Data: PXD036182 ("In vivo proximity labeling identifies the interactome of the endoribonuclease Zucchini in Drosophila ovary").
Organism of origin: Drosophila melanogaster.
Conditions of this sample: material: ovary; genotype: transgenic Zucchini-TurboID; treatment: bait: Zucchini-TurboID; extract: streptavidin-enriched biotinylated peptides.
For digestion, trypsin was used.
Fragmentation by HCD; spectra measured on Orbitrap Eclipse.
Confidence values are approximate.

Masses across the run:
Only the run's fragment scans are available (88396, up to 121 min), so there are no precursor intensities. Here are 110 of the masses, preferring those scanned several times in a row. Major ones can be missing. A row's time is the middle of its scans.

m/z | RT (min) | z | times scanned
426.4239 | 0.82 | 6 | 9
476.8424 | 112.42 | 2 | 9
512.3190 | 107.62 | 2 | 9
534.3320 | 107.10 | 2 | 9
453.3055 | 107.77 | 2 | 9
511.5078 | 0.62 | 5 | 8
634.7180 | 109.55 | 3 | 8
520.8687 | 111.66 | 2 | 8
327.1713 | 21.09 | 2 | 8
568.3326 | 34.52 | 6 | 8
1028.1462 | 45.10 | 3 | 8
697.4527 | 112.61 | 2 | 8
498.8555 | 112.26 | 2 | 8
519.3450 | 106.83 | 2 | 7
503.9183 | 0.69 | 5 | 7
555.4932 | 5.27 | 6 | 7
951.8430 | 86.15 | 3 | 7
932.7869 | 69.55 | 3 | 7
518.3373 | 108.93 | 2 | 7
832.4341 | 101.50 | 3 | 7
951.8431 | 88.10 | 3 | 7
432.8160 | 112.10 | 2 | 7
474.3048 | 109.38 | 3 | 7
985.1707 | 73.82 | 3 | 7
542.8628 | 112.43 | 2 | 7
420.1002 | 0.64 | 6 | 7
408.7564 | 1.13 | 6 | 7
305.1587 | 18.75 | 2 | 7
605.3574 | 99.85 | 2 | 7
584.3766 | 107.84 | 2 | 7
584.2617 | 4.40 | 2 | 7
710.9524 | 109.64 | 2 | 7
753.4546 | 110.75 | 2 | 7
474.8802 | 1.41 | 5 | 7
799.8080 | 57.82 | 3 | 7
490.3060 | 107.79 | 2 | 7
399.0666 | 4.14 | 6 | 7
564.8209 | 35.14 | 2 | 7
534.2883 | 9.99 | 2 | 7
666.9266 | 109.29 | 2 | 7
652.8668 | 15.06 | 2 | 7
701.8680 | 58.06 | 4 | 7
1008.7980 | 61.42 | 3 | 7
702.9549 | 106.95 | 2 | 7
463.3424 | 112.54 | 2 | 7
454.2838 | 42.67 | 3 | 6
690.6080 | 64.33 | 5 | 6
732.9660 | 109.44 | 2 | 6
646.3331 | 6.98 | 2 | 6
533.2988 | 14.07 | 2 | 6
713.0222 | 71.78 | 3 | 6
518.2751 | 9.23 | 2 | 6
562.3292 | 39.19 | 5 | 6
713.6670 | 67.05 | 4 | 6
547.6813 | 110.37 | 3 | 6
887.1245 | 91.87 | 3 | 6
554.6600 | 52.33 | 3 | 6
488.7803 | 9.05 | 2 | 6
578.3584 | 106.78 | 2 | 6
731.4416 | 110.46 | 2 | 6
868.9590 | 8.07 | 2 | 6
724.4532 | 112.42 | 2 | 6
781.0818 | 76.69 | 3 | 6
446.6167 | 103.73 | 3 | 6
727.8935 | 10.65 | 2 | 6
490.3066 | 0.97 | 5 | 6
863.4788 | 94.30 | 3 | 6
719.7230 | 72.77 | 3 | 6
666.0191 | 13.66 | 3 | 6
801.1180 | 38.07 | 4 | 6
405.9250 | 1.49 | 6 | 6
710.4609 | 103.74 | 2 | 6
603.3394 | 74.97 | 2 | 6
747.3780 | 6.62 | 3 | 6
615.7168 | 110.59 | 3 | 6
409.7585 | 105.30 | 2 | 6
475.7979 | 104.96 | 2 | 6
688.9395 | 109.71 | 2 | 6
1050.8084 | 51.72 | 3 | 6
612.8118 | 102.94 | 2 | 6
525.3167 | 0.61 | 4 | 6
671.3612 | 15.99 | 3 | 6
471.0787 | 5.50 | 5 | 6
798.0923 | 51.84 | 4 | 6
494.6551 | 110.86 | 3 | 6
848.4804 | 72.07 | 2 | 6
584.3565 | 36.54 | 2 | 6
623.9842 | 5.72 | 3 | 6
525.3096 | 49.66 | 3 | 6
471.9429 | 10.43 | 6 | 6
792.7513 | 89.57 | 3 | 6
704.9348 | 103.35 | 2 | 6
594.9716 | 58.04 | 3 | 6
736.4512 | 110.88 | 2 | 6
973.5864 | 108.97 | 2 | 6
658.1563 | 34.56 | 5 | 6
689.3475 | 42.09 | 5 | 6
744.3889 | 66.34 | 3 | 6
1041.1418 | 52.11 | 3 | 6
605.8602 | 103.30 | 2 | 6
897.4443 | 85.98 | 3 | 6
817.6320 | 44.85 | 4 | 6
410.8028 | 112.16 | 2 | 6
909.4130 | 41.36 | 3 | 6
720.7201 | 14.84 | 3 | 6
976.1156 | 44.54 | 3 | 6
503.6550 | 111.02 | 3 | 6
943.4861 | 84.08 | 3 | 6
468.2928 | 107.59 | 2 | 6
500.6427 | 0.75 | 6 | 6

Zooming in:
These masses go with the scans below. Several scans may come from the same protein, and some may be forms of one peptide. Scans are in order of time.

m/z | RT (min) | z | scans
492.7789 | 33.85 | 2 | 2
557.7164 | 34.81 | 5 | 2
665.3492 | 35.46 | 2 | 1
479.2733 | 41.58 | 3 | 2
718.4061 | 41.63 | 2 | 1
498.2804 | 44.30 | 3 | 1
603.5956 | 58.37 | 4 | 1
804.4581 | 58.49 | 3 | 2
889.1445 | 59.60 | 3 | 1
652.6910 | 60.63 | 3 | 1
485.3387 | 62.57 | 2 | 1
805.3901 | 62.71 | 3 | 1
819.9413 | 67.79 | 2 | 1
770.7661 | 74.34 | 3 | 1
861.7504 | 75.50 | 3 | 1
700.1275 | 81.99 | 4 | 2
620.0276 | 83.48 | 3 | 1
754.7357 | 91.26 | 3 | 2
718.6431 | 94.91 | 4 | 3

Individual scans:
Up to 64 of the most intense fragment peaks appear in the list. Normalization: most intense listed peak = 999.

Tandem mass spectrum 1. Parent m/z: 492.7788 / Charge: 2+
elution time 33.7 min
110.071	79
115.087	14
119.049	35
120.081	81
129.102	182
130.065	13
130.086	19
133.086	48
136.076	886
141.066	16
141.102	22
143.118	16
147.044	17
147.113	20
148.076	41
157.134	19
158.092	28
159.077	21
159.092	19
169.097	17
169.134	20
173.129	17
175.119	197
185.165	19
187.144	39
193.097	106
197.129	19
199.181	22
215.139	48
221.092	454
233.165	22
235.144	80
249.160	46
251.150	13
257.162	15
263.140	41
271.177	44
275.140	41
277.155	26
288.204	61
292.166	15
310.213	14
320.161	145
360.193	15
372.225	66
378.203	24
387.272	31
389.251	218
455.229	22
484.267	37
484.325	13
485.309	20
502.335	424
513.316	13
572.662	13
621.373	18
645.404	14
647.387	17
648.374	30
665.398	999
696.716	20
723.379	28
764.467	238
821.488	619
Putative IDs:
1. YGVYITLR, probability 99%
Fragment ions: 175.119 = y1 +R | 288.204 = y2 +L | 389.251 = y3 +T | 502.335 = y4 +I | 665.398 = y5 +Y | 764.467 = y6 +V | 821.488 = y7 +G | 221.092 = b2 +YG | 320.161 = b3 +V | 158.092 = y1-NH3 | 271.177 = y2-NH3 | 372.225 = y3-NH3 | 484.325 = y4-H2O | 485.309 = y4-NH3 | 647.387 = y5-H2O | 648.374 = y5-NH3 | 193.097 = a2 | 292.166 = a3 | 484.267 = p-NH3(2+) | 187.144 = internal-IT-CO | 197.129 = internal-IT-H2O | 215.139 = internal-IT | 235.144 = internal-VY-CO | 249.160 = internal-YI-CO | 263.140 = internal-VY | 277.155 = internal-YI | 360.193 = internal-YIT-H2O | 378.203 = internal-YIT | 136.076 = imm. Y

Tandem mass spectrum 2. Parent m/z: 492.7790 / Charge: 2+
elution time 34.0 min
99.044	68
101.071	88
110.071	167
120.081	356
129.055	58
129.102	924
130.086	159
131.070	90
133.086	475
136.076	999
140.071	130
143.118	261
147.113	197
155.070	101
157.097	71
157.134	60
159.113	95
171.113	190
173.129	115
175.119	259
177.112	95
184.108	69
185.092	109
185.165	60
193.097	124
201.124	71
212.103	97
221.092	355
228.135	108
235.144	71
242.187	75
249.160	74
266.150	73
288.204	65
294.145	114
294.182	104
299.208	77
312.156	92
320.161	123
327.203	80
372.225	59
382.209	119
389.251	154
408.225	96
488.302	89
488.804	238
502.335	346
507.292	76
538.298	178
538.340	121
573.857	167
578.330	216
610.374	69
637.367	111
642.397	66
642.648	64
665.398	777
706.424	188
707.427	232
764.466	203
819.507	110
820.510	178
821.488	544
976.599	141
Same precursor as scan 1 and at about the same time. The peaks in common include that scan's b3, y1, y2, y3, y4, y5, y6 and y7.
Putative IDs:
1. YGVYITLR, probability 99%
Fragment ions: 175.119 = y1 +R | 288.204 = y2 +L | 389.251 = y3 +T | 502.335 = y4 +I | 665.398 = y5 +Y | 764.466 = y6 +V | 821.488 = y7 +G | 221.092 = b2 +YG | 320.161 = b3 +V | 372.225 = y3-NH3 | 193.097 = a2 | 136.076 = imm. Y
Probably mixed in: QTVAVGVIKAVNFK (3+), giving 147.113 = y1 | 294.182 = y2 | 408.225 = y3 | 507.292 = y4 | 578.330 = y5 | 706.424 = y6 | 819.507 = y7

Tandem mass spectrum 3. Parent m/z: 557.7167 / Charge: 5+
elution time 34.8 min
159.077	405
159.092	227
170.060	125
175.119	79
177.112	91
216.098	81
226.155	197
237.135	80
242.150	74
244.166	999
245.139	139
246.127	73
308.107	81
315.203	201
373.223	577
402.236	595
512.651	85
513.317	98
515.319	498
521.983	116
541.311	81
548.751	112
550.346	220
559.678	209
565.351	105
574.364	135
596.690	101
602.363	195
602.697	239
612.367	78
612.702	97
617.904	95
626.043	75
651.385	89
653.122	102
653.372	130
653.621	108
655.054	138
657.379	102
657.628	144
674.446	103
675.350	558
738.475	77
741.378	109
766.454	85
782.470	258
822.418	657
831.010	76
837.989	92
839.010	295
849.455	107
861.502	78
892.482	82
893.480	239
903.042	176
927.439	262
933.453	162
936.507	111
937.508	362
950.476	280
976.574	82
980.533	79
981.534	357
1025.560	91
Putative IDs: not identified

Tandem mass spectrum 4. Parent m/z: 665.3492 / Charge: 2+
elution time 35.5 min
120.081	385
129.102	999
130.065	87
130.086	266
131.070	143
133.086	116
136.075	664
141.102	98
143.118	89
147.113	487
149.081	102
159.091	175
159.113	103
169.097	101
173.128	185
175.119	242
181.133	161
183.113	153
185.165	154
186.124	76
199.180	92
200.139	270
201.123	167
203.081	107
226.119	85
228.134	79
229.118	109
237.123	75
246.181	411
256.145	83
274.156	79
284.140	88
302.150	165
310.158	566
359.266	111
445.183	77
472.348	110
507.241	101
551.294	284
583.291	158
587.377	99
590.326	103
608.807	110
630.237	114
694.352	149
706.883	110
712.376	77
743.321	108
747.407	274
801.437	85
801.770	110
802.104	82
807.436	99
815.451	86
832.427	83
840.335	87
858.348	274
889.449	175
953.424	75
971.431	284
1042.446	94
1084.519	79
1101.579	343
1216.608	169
Putative IDs:
1. LDK(bio)C(cam)DLIVK, probability 90%
Fragment ions: 147.113 = y1 +K | 246.181 = y2 +V | 359.266 = y3 +I | 472.348 = y4 +L | 587.377 = y5 +D | 747.407 = y6 +C(cam) | 1101.579 = y7 +K(bio) | 551.294 = y7(2+) | 1216.608 = y8 +D | 608.807 = y8(2+) | 229.118 = b2 +LD | 583.291 = b3 +K(bio) | 743.321 = b4 +C(cam) | 858.348 = b5 +D | 971.431 = b6 +L | 1084.519 = b7 +I | 129.102 = y1-H2O | 130.086 = y1-NH3 | 840.335 = b5-H2O | 953.424 = b6-H2O | 201.123 = a2 | 630.237 = internal-DK(bio)C(cam)

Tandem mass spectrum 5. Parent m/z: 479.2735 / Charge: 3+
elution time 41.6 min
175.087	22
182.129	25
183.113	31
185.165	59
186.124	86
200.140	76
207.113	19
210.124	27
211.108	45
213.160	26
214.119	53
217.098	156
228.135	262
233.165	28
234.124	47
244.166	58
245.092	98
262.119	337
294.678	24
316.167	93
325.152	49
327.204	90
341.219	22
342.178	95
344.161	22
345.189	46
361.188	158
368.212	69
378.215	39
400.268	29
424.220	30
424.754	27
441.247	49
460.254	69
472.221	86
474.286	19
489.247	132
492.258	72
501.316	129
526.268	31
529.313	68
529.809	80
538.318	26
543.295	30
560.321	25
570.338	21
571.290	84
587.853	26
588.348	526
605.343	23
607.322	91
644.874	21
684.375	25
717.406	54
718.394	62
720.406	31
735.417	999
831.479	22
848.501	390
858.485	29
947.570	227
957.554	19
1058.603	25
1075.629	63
Putative IDs:
1. FNVQVIFSTRPK, probability 99%
Fragment ions: 244.166 = y2 +PK | 400.268 = y3 +R | 501.316 = y4 +T | 588.348 = y5 +S | 294.678 = y5(2+) | 735.417 = y6 +F | 368.212 = y6(2+) | 848.501 = y7 +I | 424.754 = y7(2+) | 947.570 = y8 +V | 474.286 = y8(2+) | 1075.629 = y9 +Q | 538.318 = y9(2+) | 587.853 = y10(2+) +V | 644.874 = y11(2+) +N | 262.119 = b2 +FN | 361.188 = b3 +V | 489.247 = b4 +Q | 570.338 = y5-H2O | 717.406 = y6-H2O | 718.394 = y6-NH3 | 831.479 = y7-NH3 | 1058.603 = y9-NH3 | 529.313 = y9-H2O(2+) | 529.809 = y9-NH3(2+) | 245.092 = b2-NH3 | 344.161 = b3-NH3 | 472.221 = b4-NH3 | 571.290 = b5-NH3 | 684.375 = b6-NH3 | 234.124 = a2 | 185.165 = internal-VI-CO | 186.124 = internal-NV-CO | 200.140 = internal-VQ-CO | 213.160 = internal-VI | 214.119 = internal-NV | 228.135 = internal-VQ | 327.204 = internal-VQV | 341.219 = internal-QVI | 342.178 = internal-NVQ | 345.189 = internal-STR | 441.247 = internal-NVQV | 492.258 = internal-FSTR

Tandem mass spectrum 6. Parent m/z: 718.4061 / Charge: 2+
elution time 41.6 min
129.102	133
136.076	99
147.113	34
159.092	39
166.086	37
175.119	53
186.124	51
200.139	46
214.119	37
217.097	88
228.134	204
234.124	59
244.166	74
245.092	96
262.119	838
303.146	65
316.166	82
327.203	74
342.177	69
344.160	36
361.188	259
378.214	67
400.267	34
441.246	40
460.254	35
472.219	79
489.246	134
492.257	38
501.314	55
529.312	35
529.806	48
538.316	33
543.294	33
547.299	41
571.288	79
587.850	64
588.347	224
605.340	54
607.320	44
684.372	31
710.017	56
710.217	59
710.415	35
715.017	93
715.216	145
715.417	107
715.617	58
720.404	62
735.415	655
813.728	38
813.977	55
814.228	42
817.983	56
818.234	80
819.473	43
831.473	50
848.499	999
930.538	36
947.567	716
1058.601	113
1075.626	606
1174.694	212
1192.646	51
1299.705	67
The same neutral mass as scan 5, at another charge and at about the same time. Shared peaks include scan 5's y4, y5, y6, y7, y8, y9, y9(2+) and y10(2+).
Putative IDs:
1. FNVQVIFSTRPK, probability 99%
Fragment ions: 147.113 = y1 +K | 244.166 = y2 +P | 400.267 = y3 +R | 501.314 = y4 +T | 588.347 = y5 +S | 735.415 = y6 +F | 848.499 = y7 +I | 947.567 = y8 +V | 1075.626 = y9 +Q | 538.316 = y9(2+) | 1174.694 = y10 +V | 587.850 = y10(2+) | 262.119 = b2 +FN | 361.188 = b3 +V | 489.246 = b4 +Q | 1192.646 = b10 | 129.102 = y1-H2O | 831.473 = y7-NH3 | 930.538 = y8-NH3 | 1058.601 = y9-NH3 | 529.312 = y9-H2O(2+) | 529.806 = y9-NH3(2+) | 245.092 = b2-NH3 | 344.160 = b3-NH3 | 472.219 = b4-NH3 | 571.288 = b5-NH3 | 684.372 = b6-NH3 | 234.124 = a2 | 186.124 = internal-NV-CO | 200.139 = internal-VQ-CO | 214.119 = internal-NV | 228.134 = internal-VQ | 327.203 = internal-VQV | 342.177 = internal-NVQ | 441.246 = internal-NVQV | 492.257 = internal-FSTR

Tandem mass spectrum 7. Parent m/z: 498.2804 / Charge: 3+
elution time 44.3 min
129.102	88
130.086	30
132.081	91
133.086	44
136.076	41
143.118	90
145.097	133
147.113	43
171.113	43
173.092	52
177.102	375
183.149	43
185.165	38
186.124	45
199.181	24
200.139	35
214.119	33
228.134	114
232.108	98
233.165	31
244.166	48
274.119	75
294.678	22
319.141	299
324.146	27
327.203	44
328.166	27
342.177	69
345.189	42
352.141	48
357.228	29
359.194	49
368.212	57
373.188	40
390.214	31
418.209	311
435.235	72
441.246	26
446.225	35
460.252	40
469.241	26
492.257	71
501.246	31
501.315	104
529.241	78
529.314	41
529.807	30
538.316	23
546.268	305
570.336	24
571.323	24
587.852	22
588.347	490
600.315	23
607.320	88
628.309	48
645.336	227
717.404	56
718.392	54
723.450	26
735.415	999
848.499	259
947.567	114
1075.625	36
Against scan 5, the neutral mass is about 57.02 Da heavier. Shared peaks include that scan's y5(2+), y6, y6(2+), y7, y8, y9, y9(2+) and y10(2+). Moved by the same mass: that scan's b2 to 319.141, b3 to 418.209, b4 to 546.268.
Putative IDs:
1. (cam)-FNVQVIFSTRPK, probability 75%
Fragment ions: 147.113 = y1 +K | 244.166 = y2 +P | 501.315 = y4 +TR | 588.347 = y5 +S | 294.678 = y5(2+) | 735.415 = y6 +F | 368.212 = y6(2+) | 848.499 = y7 +I | 947.567 = y8 +V | 1075.625 = y9 +Q | 538.316 = y9(2+) | 587.852 = y10(2+) +V | 319.141 = b2 +(cam)-FN | 418.209 = b3 +V | 546.268 = b4 +Q | 645.336 = b5 +V | 129.102 = y1-H2O | 130.086 = y1-NH3 | 570.336 = y5-H2O | 571.323 = y5-NH3 | 717.404 = y6-H2O | 718.392 = y6-NH3 | 529.314 = y9-H2O(2+) | 529.807 = y9-NH3(2+) | 529.241 = b4-NH3 | 628.309 = b5-NH3 | 177.102 = a1 | 390.214 = a3 | 186.124 = internal-NV-CO | 200.139 = internal-VQ-CO | 214.119 = internal-NV | 228.134 = internal-VQ | 327.203 = internal-VQV | 342.177 = internal-NVQ | 345.189 = internal-STR | 441.246 = internal-NVQV | 492.257 = internal-FSTR

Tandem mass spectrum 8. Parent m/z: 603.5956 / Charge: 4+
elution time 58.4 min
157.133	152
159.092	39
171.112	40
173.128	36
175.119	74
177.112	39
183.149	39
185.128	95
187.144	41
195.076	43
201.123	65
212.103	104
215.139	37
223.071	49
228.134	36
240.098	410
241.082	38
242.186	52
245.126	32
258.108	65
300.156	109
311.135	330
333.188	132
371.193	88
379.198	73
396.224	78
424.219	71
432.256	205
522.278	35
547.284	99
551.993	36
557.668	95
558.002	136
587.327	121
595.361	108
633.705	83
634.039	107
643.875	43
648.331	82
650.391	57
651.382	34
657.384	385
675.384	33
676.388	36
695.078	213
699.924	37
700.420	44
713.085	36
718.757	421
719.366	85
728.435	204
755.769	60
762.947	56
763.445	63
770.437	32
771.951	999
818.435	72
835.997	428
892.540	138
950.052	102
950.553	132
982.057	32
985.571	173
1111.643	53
Putative IDs:
1. EQAIADIKSGVVRILVATDVASR, probability 99%
Fragment ions: 175.119 = y1 +R | 333.188 = y3 +AS | 432.256 = y4 +V | 547.284 = y5 +D | 648.331 = y6 +T | 719.366 = y7 +A | 818.435 = y8 +V | 650.391 = y12(2+) | 699.924 = y13(2+) +V | 728.435 = y14(2+) +G | 771.951 = y15(2+) +S | 835.997 = y16(2+) +K | 557.668 = y16(3+) | 892.540 = y17(2+) +I | 595.361 = y17(3+) | 950.052 = y18(2+) +D | 633.705 = y18(3+) | 985.571 = y19(2+) +A | 657.384 = y19(3+) | 695.078 = y20(3+) +I | 718.757 = y21(3+) +A | 258.108 = b2 +EQ | 245.126 = y2-NH3 | 762.947 = y15-H2O(2+) | 240.098 = b2-H2O | 241.082 = b2-NH3 | 311.135 = b3-H2O | 424.219 = b4-H2O | 675.384 = b13-H2O(2+) | 157.133 = internal-AI-CO | 171.112 = internal-VA | 185.128 = internal-AI | 242.186 = internal-IK | 300.156 = internal-IAD | 371.193 = internal-AIAD | 558.002 = y16(3+) 13C | 634.039 = y18(3+) 13C | 700.420 = y13(2+) 13C | 763.445 = y15-H2O(2+) 13C | 950.553 = y18(2+) 13C

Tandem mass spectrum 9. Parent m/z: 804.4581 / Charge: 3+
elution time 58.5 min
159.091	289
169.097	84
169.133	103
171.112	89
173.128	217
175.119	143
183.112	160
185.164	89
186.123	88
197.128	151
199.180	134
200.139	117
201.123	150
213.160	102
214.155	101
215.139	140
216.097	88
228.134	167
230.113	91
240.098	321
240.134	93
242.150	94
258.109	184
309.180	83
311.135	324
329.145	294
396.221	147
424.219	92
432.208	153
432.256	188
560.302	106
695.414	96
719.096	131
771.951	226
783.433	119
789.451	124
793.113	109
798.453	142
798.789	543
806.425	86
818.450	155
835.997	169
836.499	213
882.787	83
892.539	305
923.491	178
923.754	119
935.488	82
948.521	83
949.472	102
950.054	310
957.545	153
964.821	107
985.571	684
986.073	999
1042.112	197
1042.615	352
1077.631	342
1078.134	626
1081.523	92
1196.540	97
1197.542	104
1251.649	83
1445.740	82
The same neutral mass as scan 8, in a different charge state and at about the same time. Recurring here: scan 8's b2, y1, y4, y15(2+), y16(2+), y17(2+), y18(2+) and y19(2+).
Putative IDs:
1. EQAIADIKSGVVRILVATDVASR, probability 90%
Fragment ions: 175.119 = y1 +R | 432.256 = y4 +VAS | 771.951 = y15(2+) | 835.997 = y16(2+) +K | 892.539 = y17(2+) +I | 950.054 = y18(2+) +D | 985.571 = y19(2+) +A | 1042.112 = y20(2+) +I | 1077.631 = y21(2+) +A | 258.109 = b2 +EQ | 329.145 = b3 +A | 240.098 = b2-H2O | 311.135 = b3-H2O | 424.219 = b4-H2O | 230.113 = a2 | 798.453 = p-H2O(3+) | 798.789 = p-NH3(3+) | 836.499 = y16(2+) 13C | 986.073 = y19(2+) 13C | 1042.615 = y20(2+) 13C | 1078.134 = y21(2+) 13C

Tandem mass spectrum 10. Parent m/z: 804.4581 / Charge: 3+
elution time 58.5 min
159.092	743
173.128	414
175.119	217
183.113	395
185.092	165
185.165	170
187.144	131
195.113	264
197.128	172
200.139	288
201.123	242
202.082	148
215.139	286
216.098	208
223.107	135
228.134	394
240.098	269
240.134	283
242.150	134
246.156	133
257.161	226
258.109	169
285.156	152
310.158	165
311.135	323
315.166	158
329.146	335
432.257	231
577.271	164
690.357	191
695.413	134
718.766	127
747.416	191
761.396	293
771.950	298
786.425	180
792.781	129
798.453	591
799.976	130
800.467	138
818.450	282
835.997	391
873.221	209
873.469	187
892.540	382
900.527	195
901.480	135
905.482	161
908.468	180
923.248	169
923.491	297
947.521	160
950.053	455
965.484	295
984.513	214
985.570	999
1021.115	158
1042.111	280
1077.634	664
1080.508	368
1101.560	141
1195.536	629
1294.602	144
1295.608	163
Same precursor as scan 9 and at about the same time. Recurring here: that scan's y4, y15(2+), y16(2+), y17(2+), y18(2+), y19(2+), y20(2+) and y21(2+).
Putative IDs:
1. EQAIADIKSGVVRILVATDVASR, probability 90%
Fragment ions: 175.119 = y1 +R | 432.257 = y4 +VAS | 771.950 = y15(2+) | 835.997 = y16(2+) +K | 892.540 = y17(2+) +I | 950.053 = y18(2+) +D | 985.570 = y19(2+) +A | 1042.111 = y20(2+) +I | 1077.634 = y21(2+) +A | 258.109 = b2 +EQ | 329.146 = b3 +A | 240.098 = b2-H2O | 311.135 = b3-H2O | 798.453 = p-H2O(3+)

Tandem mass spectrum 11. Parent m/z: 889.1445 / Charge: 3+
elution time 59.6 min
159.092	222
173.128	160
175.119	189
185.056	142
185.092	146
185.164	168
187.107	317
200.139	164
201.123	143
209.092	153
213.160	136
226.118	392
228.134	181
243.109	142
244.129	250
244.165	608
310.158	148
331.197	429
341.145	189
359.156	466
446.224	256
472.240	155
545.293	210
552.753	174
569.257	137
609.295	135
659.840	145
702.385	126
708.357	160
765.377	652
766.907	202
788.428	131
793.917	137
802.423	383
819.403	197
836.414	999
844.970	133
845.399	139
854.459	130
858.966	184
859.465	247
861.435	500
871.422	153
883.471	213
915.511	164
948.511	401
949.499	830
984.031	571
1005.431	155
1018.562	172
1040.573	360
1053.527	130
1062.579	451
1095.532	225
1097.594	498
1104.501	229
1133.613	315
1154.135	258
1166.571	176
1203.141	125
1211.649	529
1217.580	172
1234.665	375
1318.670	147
Putative IDs:
1. DKDLNLAYRTQLTALLAGYVDSPK, probability 99%
Fragment ions: 244.165 = y2 +PK | 331.197 = y3 +S | 446.224 = y4 +D | 545.293 = y5 +V | 708.357 = y6 +Y | 765.377 = y7 +G | 836.414 = y8 +A | 949.499 = y9 +L | 1062.579 = y10 +L | 1133.613 = y11 +A | 1234.665 = y12 +T | 948.511 = y17(2+) | 984.031 = y18(2+) +A | 1040.573 = y19(2+) +L | 1097.594 = y20(2+) +N | 1154.135 = y21(2+) +L | 244.129 = b2 +DK | 359.156 = b3 +D | 472.240 = b4 +L | 1318.670 = b11 | 659.840 = b11(2+) | 766.907 = b13(2+) +LT | 802.423 = b14(2+) +A | 858.966 = b15(2+) +L | 915.511 = b16(2+) +L | 226.118 = b2-H2O | 341.145 = b3-H2O | 569.257 = b5-NH3 | 793.917 = b14-NH3(2+) | 883.471 = p-NH3(3+) | 185.092 = internal-SP | 200.139 = internal-LN-CO | 228.134 = internal-LN | 859.465 = b15(2+) 13C

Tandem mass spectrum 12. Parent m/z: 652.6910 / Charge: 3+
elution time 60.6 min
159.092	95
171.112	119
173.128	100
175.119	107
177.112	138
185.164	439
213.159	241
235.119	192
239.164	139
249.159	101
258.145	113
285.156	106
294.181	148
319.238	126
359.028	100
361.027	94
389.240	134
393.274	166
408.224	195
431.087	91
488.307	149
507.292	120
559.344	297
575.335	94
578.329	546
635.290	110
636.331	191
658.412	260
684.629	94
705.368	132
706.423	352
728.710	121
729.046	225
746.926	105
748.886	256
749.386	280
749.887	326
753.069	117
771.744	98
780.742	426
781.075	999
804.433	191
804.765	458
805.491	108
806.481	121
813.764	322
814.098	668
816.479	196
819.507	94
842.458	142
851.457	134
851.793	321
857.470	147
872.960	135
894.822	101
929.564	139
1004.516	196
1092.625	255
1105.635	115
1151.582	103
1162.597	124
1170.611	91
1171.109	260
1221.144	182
Putative IDs:
1. VLPHLQDSGGFFVAVLEK, probability 90%
Fragment ions: 389.240 = y3 +LEK | 488.307 = y4 +V | 559.344 = y5 +A | 658.412 = y6 +V | 213.159 = b2 +VL | 1004.516 = b10 | 1151.582 = b11 +F | 258.145 = y2-H2O | 185.164 = a2

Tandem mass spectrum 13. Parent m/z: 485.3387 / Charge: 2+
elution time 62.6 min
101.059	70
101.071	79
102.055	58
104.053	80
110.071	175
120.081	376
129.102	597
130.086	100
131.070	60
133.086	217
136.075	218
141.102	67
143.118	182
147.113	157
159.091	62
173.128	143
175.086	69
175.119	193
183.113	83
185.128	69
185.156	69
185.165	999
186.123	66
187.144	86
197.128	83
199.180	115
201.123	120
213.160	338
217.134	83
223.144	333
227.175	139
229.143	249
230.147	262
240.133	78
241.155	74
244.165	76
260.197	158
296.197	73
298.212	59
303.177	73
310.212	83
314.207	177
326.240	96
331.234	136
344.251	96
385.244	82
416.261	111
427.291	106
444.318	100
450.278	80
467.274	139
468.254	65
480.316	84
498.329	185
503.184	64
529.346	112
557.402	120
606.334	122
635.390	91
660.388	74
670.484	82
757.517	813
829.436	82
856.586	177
Putative IDs:
1. IVSLLLALK, probability 99%
Fragment ions: 147.113 = y1 +K | 260.197 = y2 +L | 331.234 = y3 +A | 444.318 = y4 +L | 557.402 = y5 +L | 670.484 = y6 +L | 757.517 = y7 +S | 856.586 = y8 +V | 213.160 = b2 +IV | 129.102 = y1-H2O | 130.086 = y1-NH3 | 314.207 = y3-NH3 | 427.291 = y4-NH3 | 185.165 = a2 | 298.212 = internal-LLA

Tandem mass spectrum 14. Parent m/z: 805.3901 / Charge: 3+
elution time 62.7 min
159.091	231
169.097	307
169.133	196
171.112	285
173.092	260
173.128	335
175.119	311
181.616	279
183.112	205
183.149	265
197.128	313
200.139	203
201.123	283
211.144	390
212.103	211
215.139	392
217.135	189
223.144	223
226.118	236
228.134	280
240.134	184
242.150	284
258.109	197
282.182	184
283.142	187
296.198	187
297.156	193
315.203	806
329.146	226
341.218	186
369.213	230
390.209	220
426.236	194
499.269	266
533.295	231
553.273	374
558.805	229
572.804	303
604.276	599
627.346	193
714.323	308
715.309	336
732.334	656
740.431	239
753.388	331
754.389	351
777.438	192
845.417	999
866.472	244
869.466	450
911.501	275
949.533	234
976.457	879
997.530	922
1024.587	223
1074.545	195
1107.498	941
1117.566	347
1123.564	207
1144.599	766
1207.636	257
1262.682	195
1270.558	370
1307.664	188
Putative IDs:
1. AAGEVKALEQFYMMLQC(cam)EPAK, probability 99%
Fragment ions: 315.203 = y3 +PAK | 604.276 = y5 +C(cam)E | 732.334 = y6 +Q | 845.417 = y7 +L | 976.457 = y8 +M | 1107.498 = y9 +M | 1270.558 = y10 +Y | 329.146 = b4 | 627.346 = b7 +VKA | 740.431 = b8 +L | 869.466 = b9 +E | 997.530 = b10 +Q | 499.269 = b10(2+) | 1144.599 = b11 +F | 572.804 = b11(2+) | 1307.664 = b12 +Y | 200.139 = y2-H2O | 201.123 = y2-NH3 | 426.236 = y4-H2O | 714.323 = y6-H2O | 715.309 = y6-NH3 | 169.097 = internal-PA | 242.150 = internal-LQ | 258.109 = internal-EQ

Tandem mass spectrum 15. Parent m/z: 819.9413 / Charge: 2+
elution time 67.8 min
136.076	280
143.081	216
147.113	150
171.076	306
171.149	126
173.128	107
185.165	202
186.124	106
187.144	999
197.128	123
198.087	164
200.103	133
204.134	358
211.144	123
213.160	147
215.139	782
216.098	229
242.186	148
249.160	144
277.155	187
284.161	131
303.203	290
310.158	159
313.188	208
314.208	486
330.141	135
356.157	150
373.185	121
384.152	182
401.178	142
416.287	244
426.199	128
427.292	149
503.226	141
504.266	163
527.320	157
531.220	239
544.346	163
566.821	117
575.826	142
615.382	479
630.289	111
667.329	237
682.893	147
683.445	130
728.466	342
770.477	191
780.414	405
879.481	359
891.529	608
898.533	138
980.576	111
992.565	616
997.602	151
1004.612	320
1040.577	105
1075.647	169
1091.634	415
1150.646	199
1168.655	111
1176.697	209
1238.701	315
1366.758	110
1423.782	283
Putative IDs: no reliable match

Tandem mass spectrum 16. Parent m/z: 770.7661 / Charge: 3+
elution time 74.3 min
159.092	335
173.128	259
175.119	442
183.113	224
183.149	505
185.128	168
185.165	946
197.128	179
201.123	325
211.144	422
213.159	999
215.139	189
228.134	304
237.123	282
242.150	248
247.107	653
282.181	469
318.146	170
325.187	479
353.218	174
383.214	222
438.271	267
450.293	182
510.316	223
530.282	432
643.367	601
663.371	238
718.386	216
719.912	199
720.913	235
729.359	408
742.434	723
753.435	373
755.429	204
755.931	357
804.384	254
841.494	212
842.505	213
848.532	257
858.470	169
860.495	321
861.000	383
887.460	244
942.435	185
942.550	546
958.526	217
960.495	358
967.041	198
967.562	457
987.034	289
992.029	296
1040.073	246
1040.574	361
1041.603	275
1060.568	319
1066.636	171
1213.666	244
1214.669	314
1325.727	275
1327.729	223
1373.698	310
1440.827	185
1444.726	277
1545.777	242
Putative IDs:
1. IVLPINLTAC(cam)GDVTVVLFHAR at M+2, probability 95%
2. IVLPIN(deam)LTAC(cam)GDVTVVLFHAR at M+1, probability 5%
The extra dalton could be deamidation or an isotope peak.
Fragment ions under the best match: 175.119 = y1 +R | 383.214 = y3 +HA | 530.282 = y4 +F | 643.367 = y5 +L | 742.434 = y6 +V | 942.550 = y8 +TV | 1213.666 = y11 +GDV | 1373.698 = y12 +C(cam) | 1444.726 = y13 +A | 1545.777 = y14 +T | 992.029 = y18(2+) | 213.159 = b2 +IV | 185.165 = a2 | 325.187 = internal-PIN | 438.271 = internal-LPIN | 1214.669 = y11 13C

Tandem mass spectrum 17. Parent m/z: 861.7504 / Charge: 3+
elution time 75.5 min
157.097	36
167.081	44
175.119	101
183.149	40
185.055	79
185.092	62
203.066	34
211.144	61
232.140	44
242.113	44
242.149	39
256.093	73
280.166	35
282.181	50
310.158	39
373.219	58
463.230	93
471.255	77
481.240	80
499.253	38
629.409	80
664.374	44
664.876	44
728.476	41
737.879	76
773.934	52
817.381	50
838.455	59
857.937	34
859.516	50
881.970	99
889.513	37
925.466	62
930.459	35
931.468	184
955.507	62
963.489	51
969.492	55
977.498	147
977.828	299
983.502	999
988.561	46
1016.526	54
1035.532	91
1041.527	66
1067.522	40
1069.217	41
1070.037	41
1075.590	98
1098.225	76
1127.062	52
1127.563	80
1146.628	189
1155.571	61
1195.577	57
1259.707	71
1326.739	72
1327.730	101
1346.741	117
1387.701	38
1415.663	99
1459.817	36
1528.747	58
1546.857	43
Putative IDs:
1. DSAGGGGGDFSESLSIASEMVGKVIGR, probability 99%
Fragment ions: 175.119 = y1 +R | 232.140 = y2 +G | 629.409 = y6 | 728.476 = y7 +V | 859.516 = y8 +M | 988.561 = y9 +E | 1075.590 = y10 +S | 1146.628 = y11 +A | 1259.707 = y12 +I | 1346.741 = y13 +S | 1459.817 = y14 +L | 1546.857 = y15 +S | 773.934 = y15(2+) | 838.455 = y16(2+) +E | 881.970 = y17(2+) +S | 955.507 = y18(2+) +F | 1041.527 = y20(2+) +GD | 1070.037 = y21(2+) +G | 1127.062 = y23(2+) +GG | 1155.571 = y24(2+) +G | 203.066 = b2 +DS | 664.876 = y13-H2O(2+) | 185.055 = b2-H2O | 256.093 = b3-H2O | 1127.563 = y23(2+) 13C

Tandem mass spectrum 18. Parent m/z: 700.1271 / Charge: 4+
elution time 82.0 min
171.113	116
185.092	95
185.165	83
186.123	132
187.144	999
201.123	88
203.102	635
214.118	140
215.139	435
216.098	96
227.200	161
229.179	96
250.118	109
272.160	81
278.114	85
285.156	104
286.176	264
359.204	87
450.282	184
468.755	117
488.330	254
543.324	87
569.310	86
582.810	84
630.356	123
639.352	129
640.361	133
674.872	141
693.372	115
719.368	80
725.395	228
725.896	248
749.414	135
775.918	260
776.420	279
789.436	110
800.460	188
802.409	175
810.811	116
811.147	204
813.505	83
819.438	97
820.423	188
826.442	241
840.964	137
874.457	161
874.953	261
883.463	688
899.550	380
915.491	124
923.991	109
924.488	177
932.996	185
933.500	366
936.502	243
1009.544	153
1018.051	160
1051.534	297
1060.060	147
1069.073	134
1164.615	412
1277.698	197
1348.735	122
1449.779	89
Putative IDs: unknown

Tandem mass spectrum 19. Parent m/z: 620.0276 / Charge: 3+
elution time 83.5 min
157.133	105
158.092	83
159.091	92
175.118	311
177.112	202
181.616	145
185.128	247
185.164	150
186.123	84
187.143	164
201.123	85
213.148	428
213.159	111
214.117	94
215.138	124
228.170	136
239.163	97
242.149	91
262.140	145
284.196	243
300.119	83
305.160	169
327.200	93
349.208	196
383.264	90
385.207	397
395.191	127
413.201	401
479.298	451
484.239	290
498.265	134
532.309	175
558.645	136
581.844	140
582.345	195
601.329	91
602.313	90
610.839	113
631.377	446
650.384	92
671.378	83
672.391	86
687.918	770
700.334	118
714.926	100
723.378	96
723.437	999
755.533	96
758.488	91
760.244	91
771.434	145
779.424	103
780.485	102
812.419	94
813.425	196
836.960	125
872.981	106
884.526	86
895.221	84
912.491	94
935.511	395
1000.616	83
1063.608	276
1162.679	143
Putative IDs:
1. (pyro)-QSTLAIVVKGVEKFIDK, probability 99%
Fragment ions: 262.140 = y2 +DK | 650.384 = y5 +KFI | 779.424 = y6 +E | 935.511 = y8 +GV | 1063.608 = y9 +K | 532.309 = y9(2+) | 1162.679 = y10 +V | 581.844 = y10(2+) | 631.377 = y11(2+) +V | 687.918 = y12(2+) +I | 723.437 = y13(2+) +A | 300.119 = b3 +(pyro)-QST | 413.201 = b4 +L | 484.239 = b5 +A | 714.926 = y13-NH3(2+) | 395.191 = b4-H2O | 385.207 = a4 | 157.133 = internal-LA-CO | 185.128 = internal-LA | 185.164 = internal-IV-CO | 186.123 = internal-KG | 187.143 = internal-TL-CO | 213.159 = internal-IV | 215.138 = internal-TL | 228.170 = internal-VK | 284.196 = internal-AIV | 383.264 = internal-AIVV | 582.345 = y10(2+) 13C

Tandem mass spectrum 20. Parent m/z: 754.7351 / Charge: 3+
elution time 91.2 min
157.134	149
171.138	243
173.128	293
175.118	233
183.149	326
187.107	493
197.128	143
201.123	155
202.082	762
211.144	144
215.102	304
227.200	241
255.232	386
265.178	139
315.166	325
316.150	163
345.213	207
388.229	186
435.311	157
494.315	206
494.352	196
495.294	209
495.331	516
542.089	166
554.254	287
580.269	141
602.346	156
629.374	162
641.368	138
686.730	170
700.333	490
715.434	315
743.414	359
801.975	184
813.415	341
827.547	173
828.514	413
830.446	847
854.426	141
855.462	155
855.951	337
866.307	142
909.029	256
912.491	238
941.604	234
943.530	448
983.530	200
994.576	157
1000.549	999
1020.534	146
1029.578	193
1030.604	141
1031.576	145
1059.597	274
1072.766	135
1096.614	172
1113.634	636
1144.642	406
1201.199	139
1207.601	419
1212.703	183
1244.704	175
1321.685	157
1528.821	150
Putative IDs:
1. SNILDSIC(cam)FVLGISNLQNVR, probability 99%
Fragment ions: 175.118 = y1 +R | 388.229 = y3 +NV | 629.374 = y5 +LQ | 743.414 = y6 +N | 830.446 = y7 +S | 943.530 = y8 +I | 1000.549 = y9 +G | 1113.634 = y10 +L | 1212.703 = y11 +V | 202.082 = b2 +SN | 315.166 = b3 +I | 813.415 = y7-NH3 | 983.530 = y9-NH3 | 1096.614 = y10-NH3 | 316.150 = internal-LDS

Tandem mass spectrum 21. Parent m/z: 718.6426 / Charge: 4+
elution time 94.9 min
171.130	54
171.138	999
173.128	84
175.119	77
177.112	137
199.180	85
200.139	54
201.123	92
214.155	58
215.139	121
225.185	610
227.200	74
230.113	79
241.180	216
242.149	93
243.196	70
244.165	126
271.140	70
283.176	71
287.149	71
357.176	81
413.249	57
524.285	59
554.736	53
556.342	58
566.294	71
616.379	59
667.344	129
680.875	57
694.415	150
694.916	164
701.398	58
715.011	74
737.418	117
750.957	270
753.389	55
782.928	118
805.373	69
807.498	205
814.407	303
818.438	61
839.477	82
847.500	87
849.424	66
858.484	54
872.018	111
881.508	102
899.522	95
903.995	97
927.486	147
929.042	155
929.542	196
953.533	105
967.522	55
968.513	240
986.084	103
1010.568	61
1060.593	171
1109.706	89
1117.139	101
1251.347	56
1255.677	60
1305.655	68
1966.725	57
Putative IDs:
1. VTGFKDEAKALLSIIETQLFTEYVR, probability 90%
Fragment ions: 175.119 = y1 +R | 566.294 = y4 +EYV | 667.344 = y5 +T | 814.407 = y6 +F | 927.486 = y7 +L | 201.123 = b2 +VT | 680.875 = b13(2+) | 737.418 = b14(2+) +I | 858.484 = b16(2+) +IE | 903.995 = y15-H2O(2+) | 173.128 = a2

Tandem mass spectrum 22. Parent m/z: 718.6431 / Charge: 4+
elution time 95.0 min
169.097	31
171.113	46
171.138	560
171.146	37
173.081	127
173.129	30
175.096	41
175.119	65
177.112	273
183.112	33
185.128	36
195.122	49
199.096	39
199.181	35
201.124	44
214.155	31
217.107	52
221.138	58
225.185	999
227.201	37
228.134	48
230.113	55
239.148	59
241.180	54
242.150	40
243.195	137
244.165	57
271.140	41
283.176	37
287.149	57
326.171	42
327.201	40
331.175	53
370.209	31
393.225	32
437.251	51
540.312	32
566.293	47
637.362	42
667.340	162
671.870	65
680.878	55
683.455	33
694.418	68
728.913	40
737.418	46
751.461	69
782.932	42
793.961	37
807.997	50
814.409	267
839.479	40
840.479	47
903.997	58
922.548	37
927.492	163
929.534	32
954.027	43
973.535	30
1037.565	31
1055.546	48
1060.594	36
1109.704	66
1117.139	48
Same precursor as scan 21 and at about the same time. Shared peaks include that scan's b2, b13(2+), b14(2+), y1, y4, y5, y6 and y7.
Putative IDs:
1. VTGFKDEAKALLSIIETQLFTEYVR, probability 99%
Fragment ions: 175.119 = y1 +R | 437.251 = y3 +YV | 566.293 = y4 +E | 667.340 = y5 +T | 814.409 = y6 +F | 927.492 = y7 +L | 1055.546 = y8 +Q | 201.124 = b2 +VT | 326.171 = b9(3+) | 637.362 = b12(2+) +ALL | 680.878 = b13(2+) +S | 737.418 = b14(2+) +I | 793.961 = b15(2+) +I | 903.997 = y15-H2O(2+) | 183.112 = b2-H2O | 671.870 = b13-H2O(2+) | 173.129 = a2

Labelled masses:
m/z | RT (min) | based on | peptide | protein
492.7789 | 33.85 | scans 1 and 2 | YGVYITLR | BicC
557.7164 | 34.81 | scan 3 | not assigned | -
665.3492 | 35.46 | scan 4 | LDK(bio)C(cam)DLIVK | RNA helicase (Q7K4L8)
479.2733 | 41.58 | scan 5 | FNVQVIFSTRPK | BicC
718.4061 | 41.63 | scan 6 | FNVQVIFSTRPK | BicC
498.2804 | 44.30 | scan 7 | (cam)-FNVQVIFSTRPK (uncertain) | BicC, if the peptide is right
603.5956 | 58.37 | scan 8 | EQAIADIKSGVVRILVATDVASR | RNA helicase (Q7K4L8)
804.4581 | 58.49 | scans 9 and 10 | EQAIADIKSGVVRILVATDVASR | RNA helicase (Q7K4L8)
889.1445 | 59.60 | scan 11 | DKDLNLAYRTQLTALLAGYVDSPK | BicC
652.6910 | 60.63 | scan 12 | VLPHLQDSGGFFVAVLEK | Nsun2
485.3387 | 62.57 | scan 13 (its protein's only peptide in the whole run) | IVSLLLALK | Atac3 (rests on one peptide)
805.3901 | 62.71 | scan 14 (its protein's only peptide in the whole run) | AAGEVKALEQFYMMLQC(cam)EPAK | pelo (rests on one peptide)
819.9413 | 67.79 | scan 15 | not assigned | -
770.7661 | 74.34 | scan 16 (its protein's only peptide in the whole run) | IVLPINLTAC(cam)GDVTVVLFHAR at M+2 | aux (rests on one peptide)
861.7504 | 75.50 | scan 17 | DSAGGGGGDFSESLSIASEMVGKVIGR | RNA helicase (Q7K4L8)
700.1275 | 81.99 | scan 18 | not assigned | -
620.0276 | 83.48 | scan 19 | (pyro)-QSTLAIVVKGVEKFIDK | BicC
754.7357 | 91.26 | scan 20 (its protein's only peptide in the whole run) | SNILDSIC(cam)FVLGISNLQNVR | LD32453p (Q4QQB8) (rests on one peptide)
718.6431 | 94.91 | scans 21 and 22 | VTGFKDEAKALLSIIETQLFTEYVR | Nsun2

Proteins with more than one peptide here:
- Scans 1, 2, 5, 6, 11 and 19: 4 peptides of Protein bicaudal C (BicC, Q24009). These scans cover residues 275-286, 421-428, 433-449 and 478-501 of its 905 residues. Scan 7 may belong here too.
- Scans 4, 8, 9, 10 and 17: 3 peptides of RNA helicase (Dmel\CG7878, Q7K4L8). These scans cover residues 82-108, 126-134 and 569-591 of its 703 residues.
- Scans 12, 21 and 22: 2 peptides of tRNA (cytosine(34)-C(5))-methyltransferase (Nsun2, Q9W4M9). These scans cover residues 75-99 and 414-431 of its 746 residues.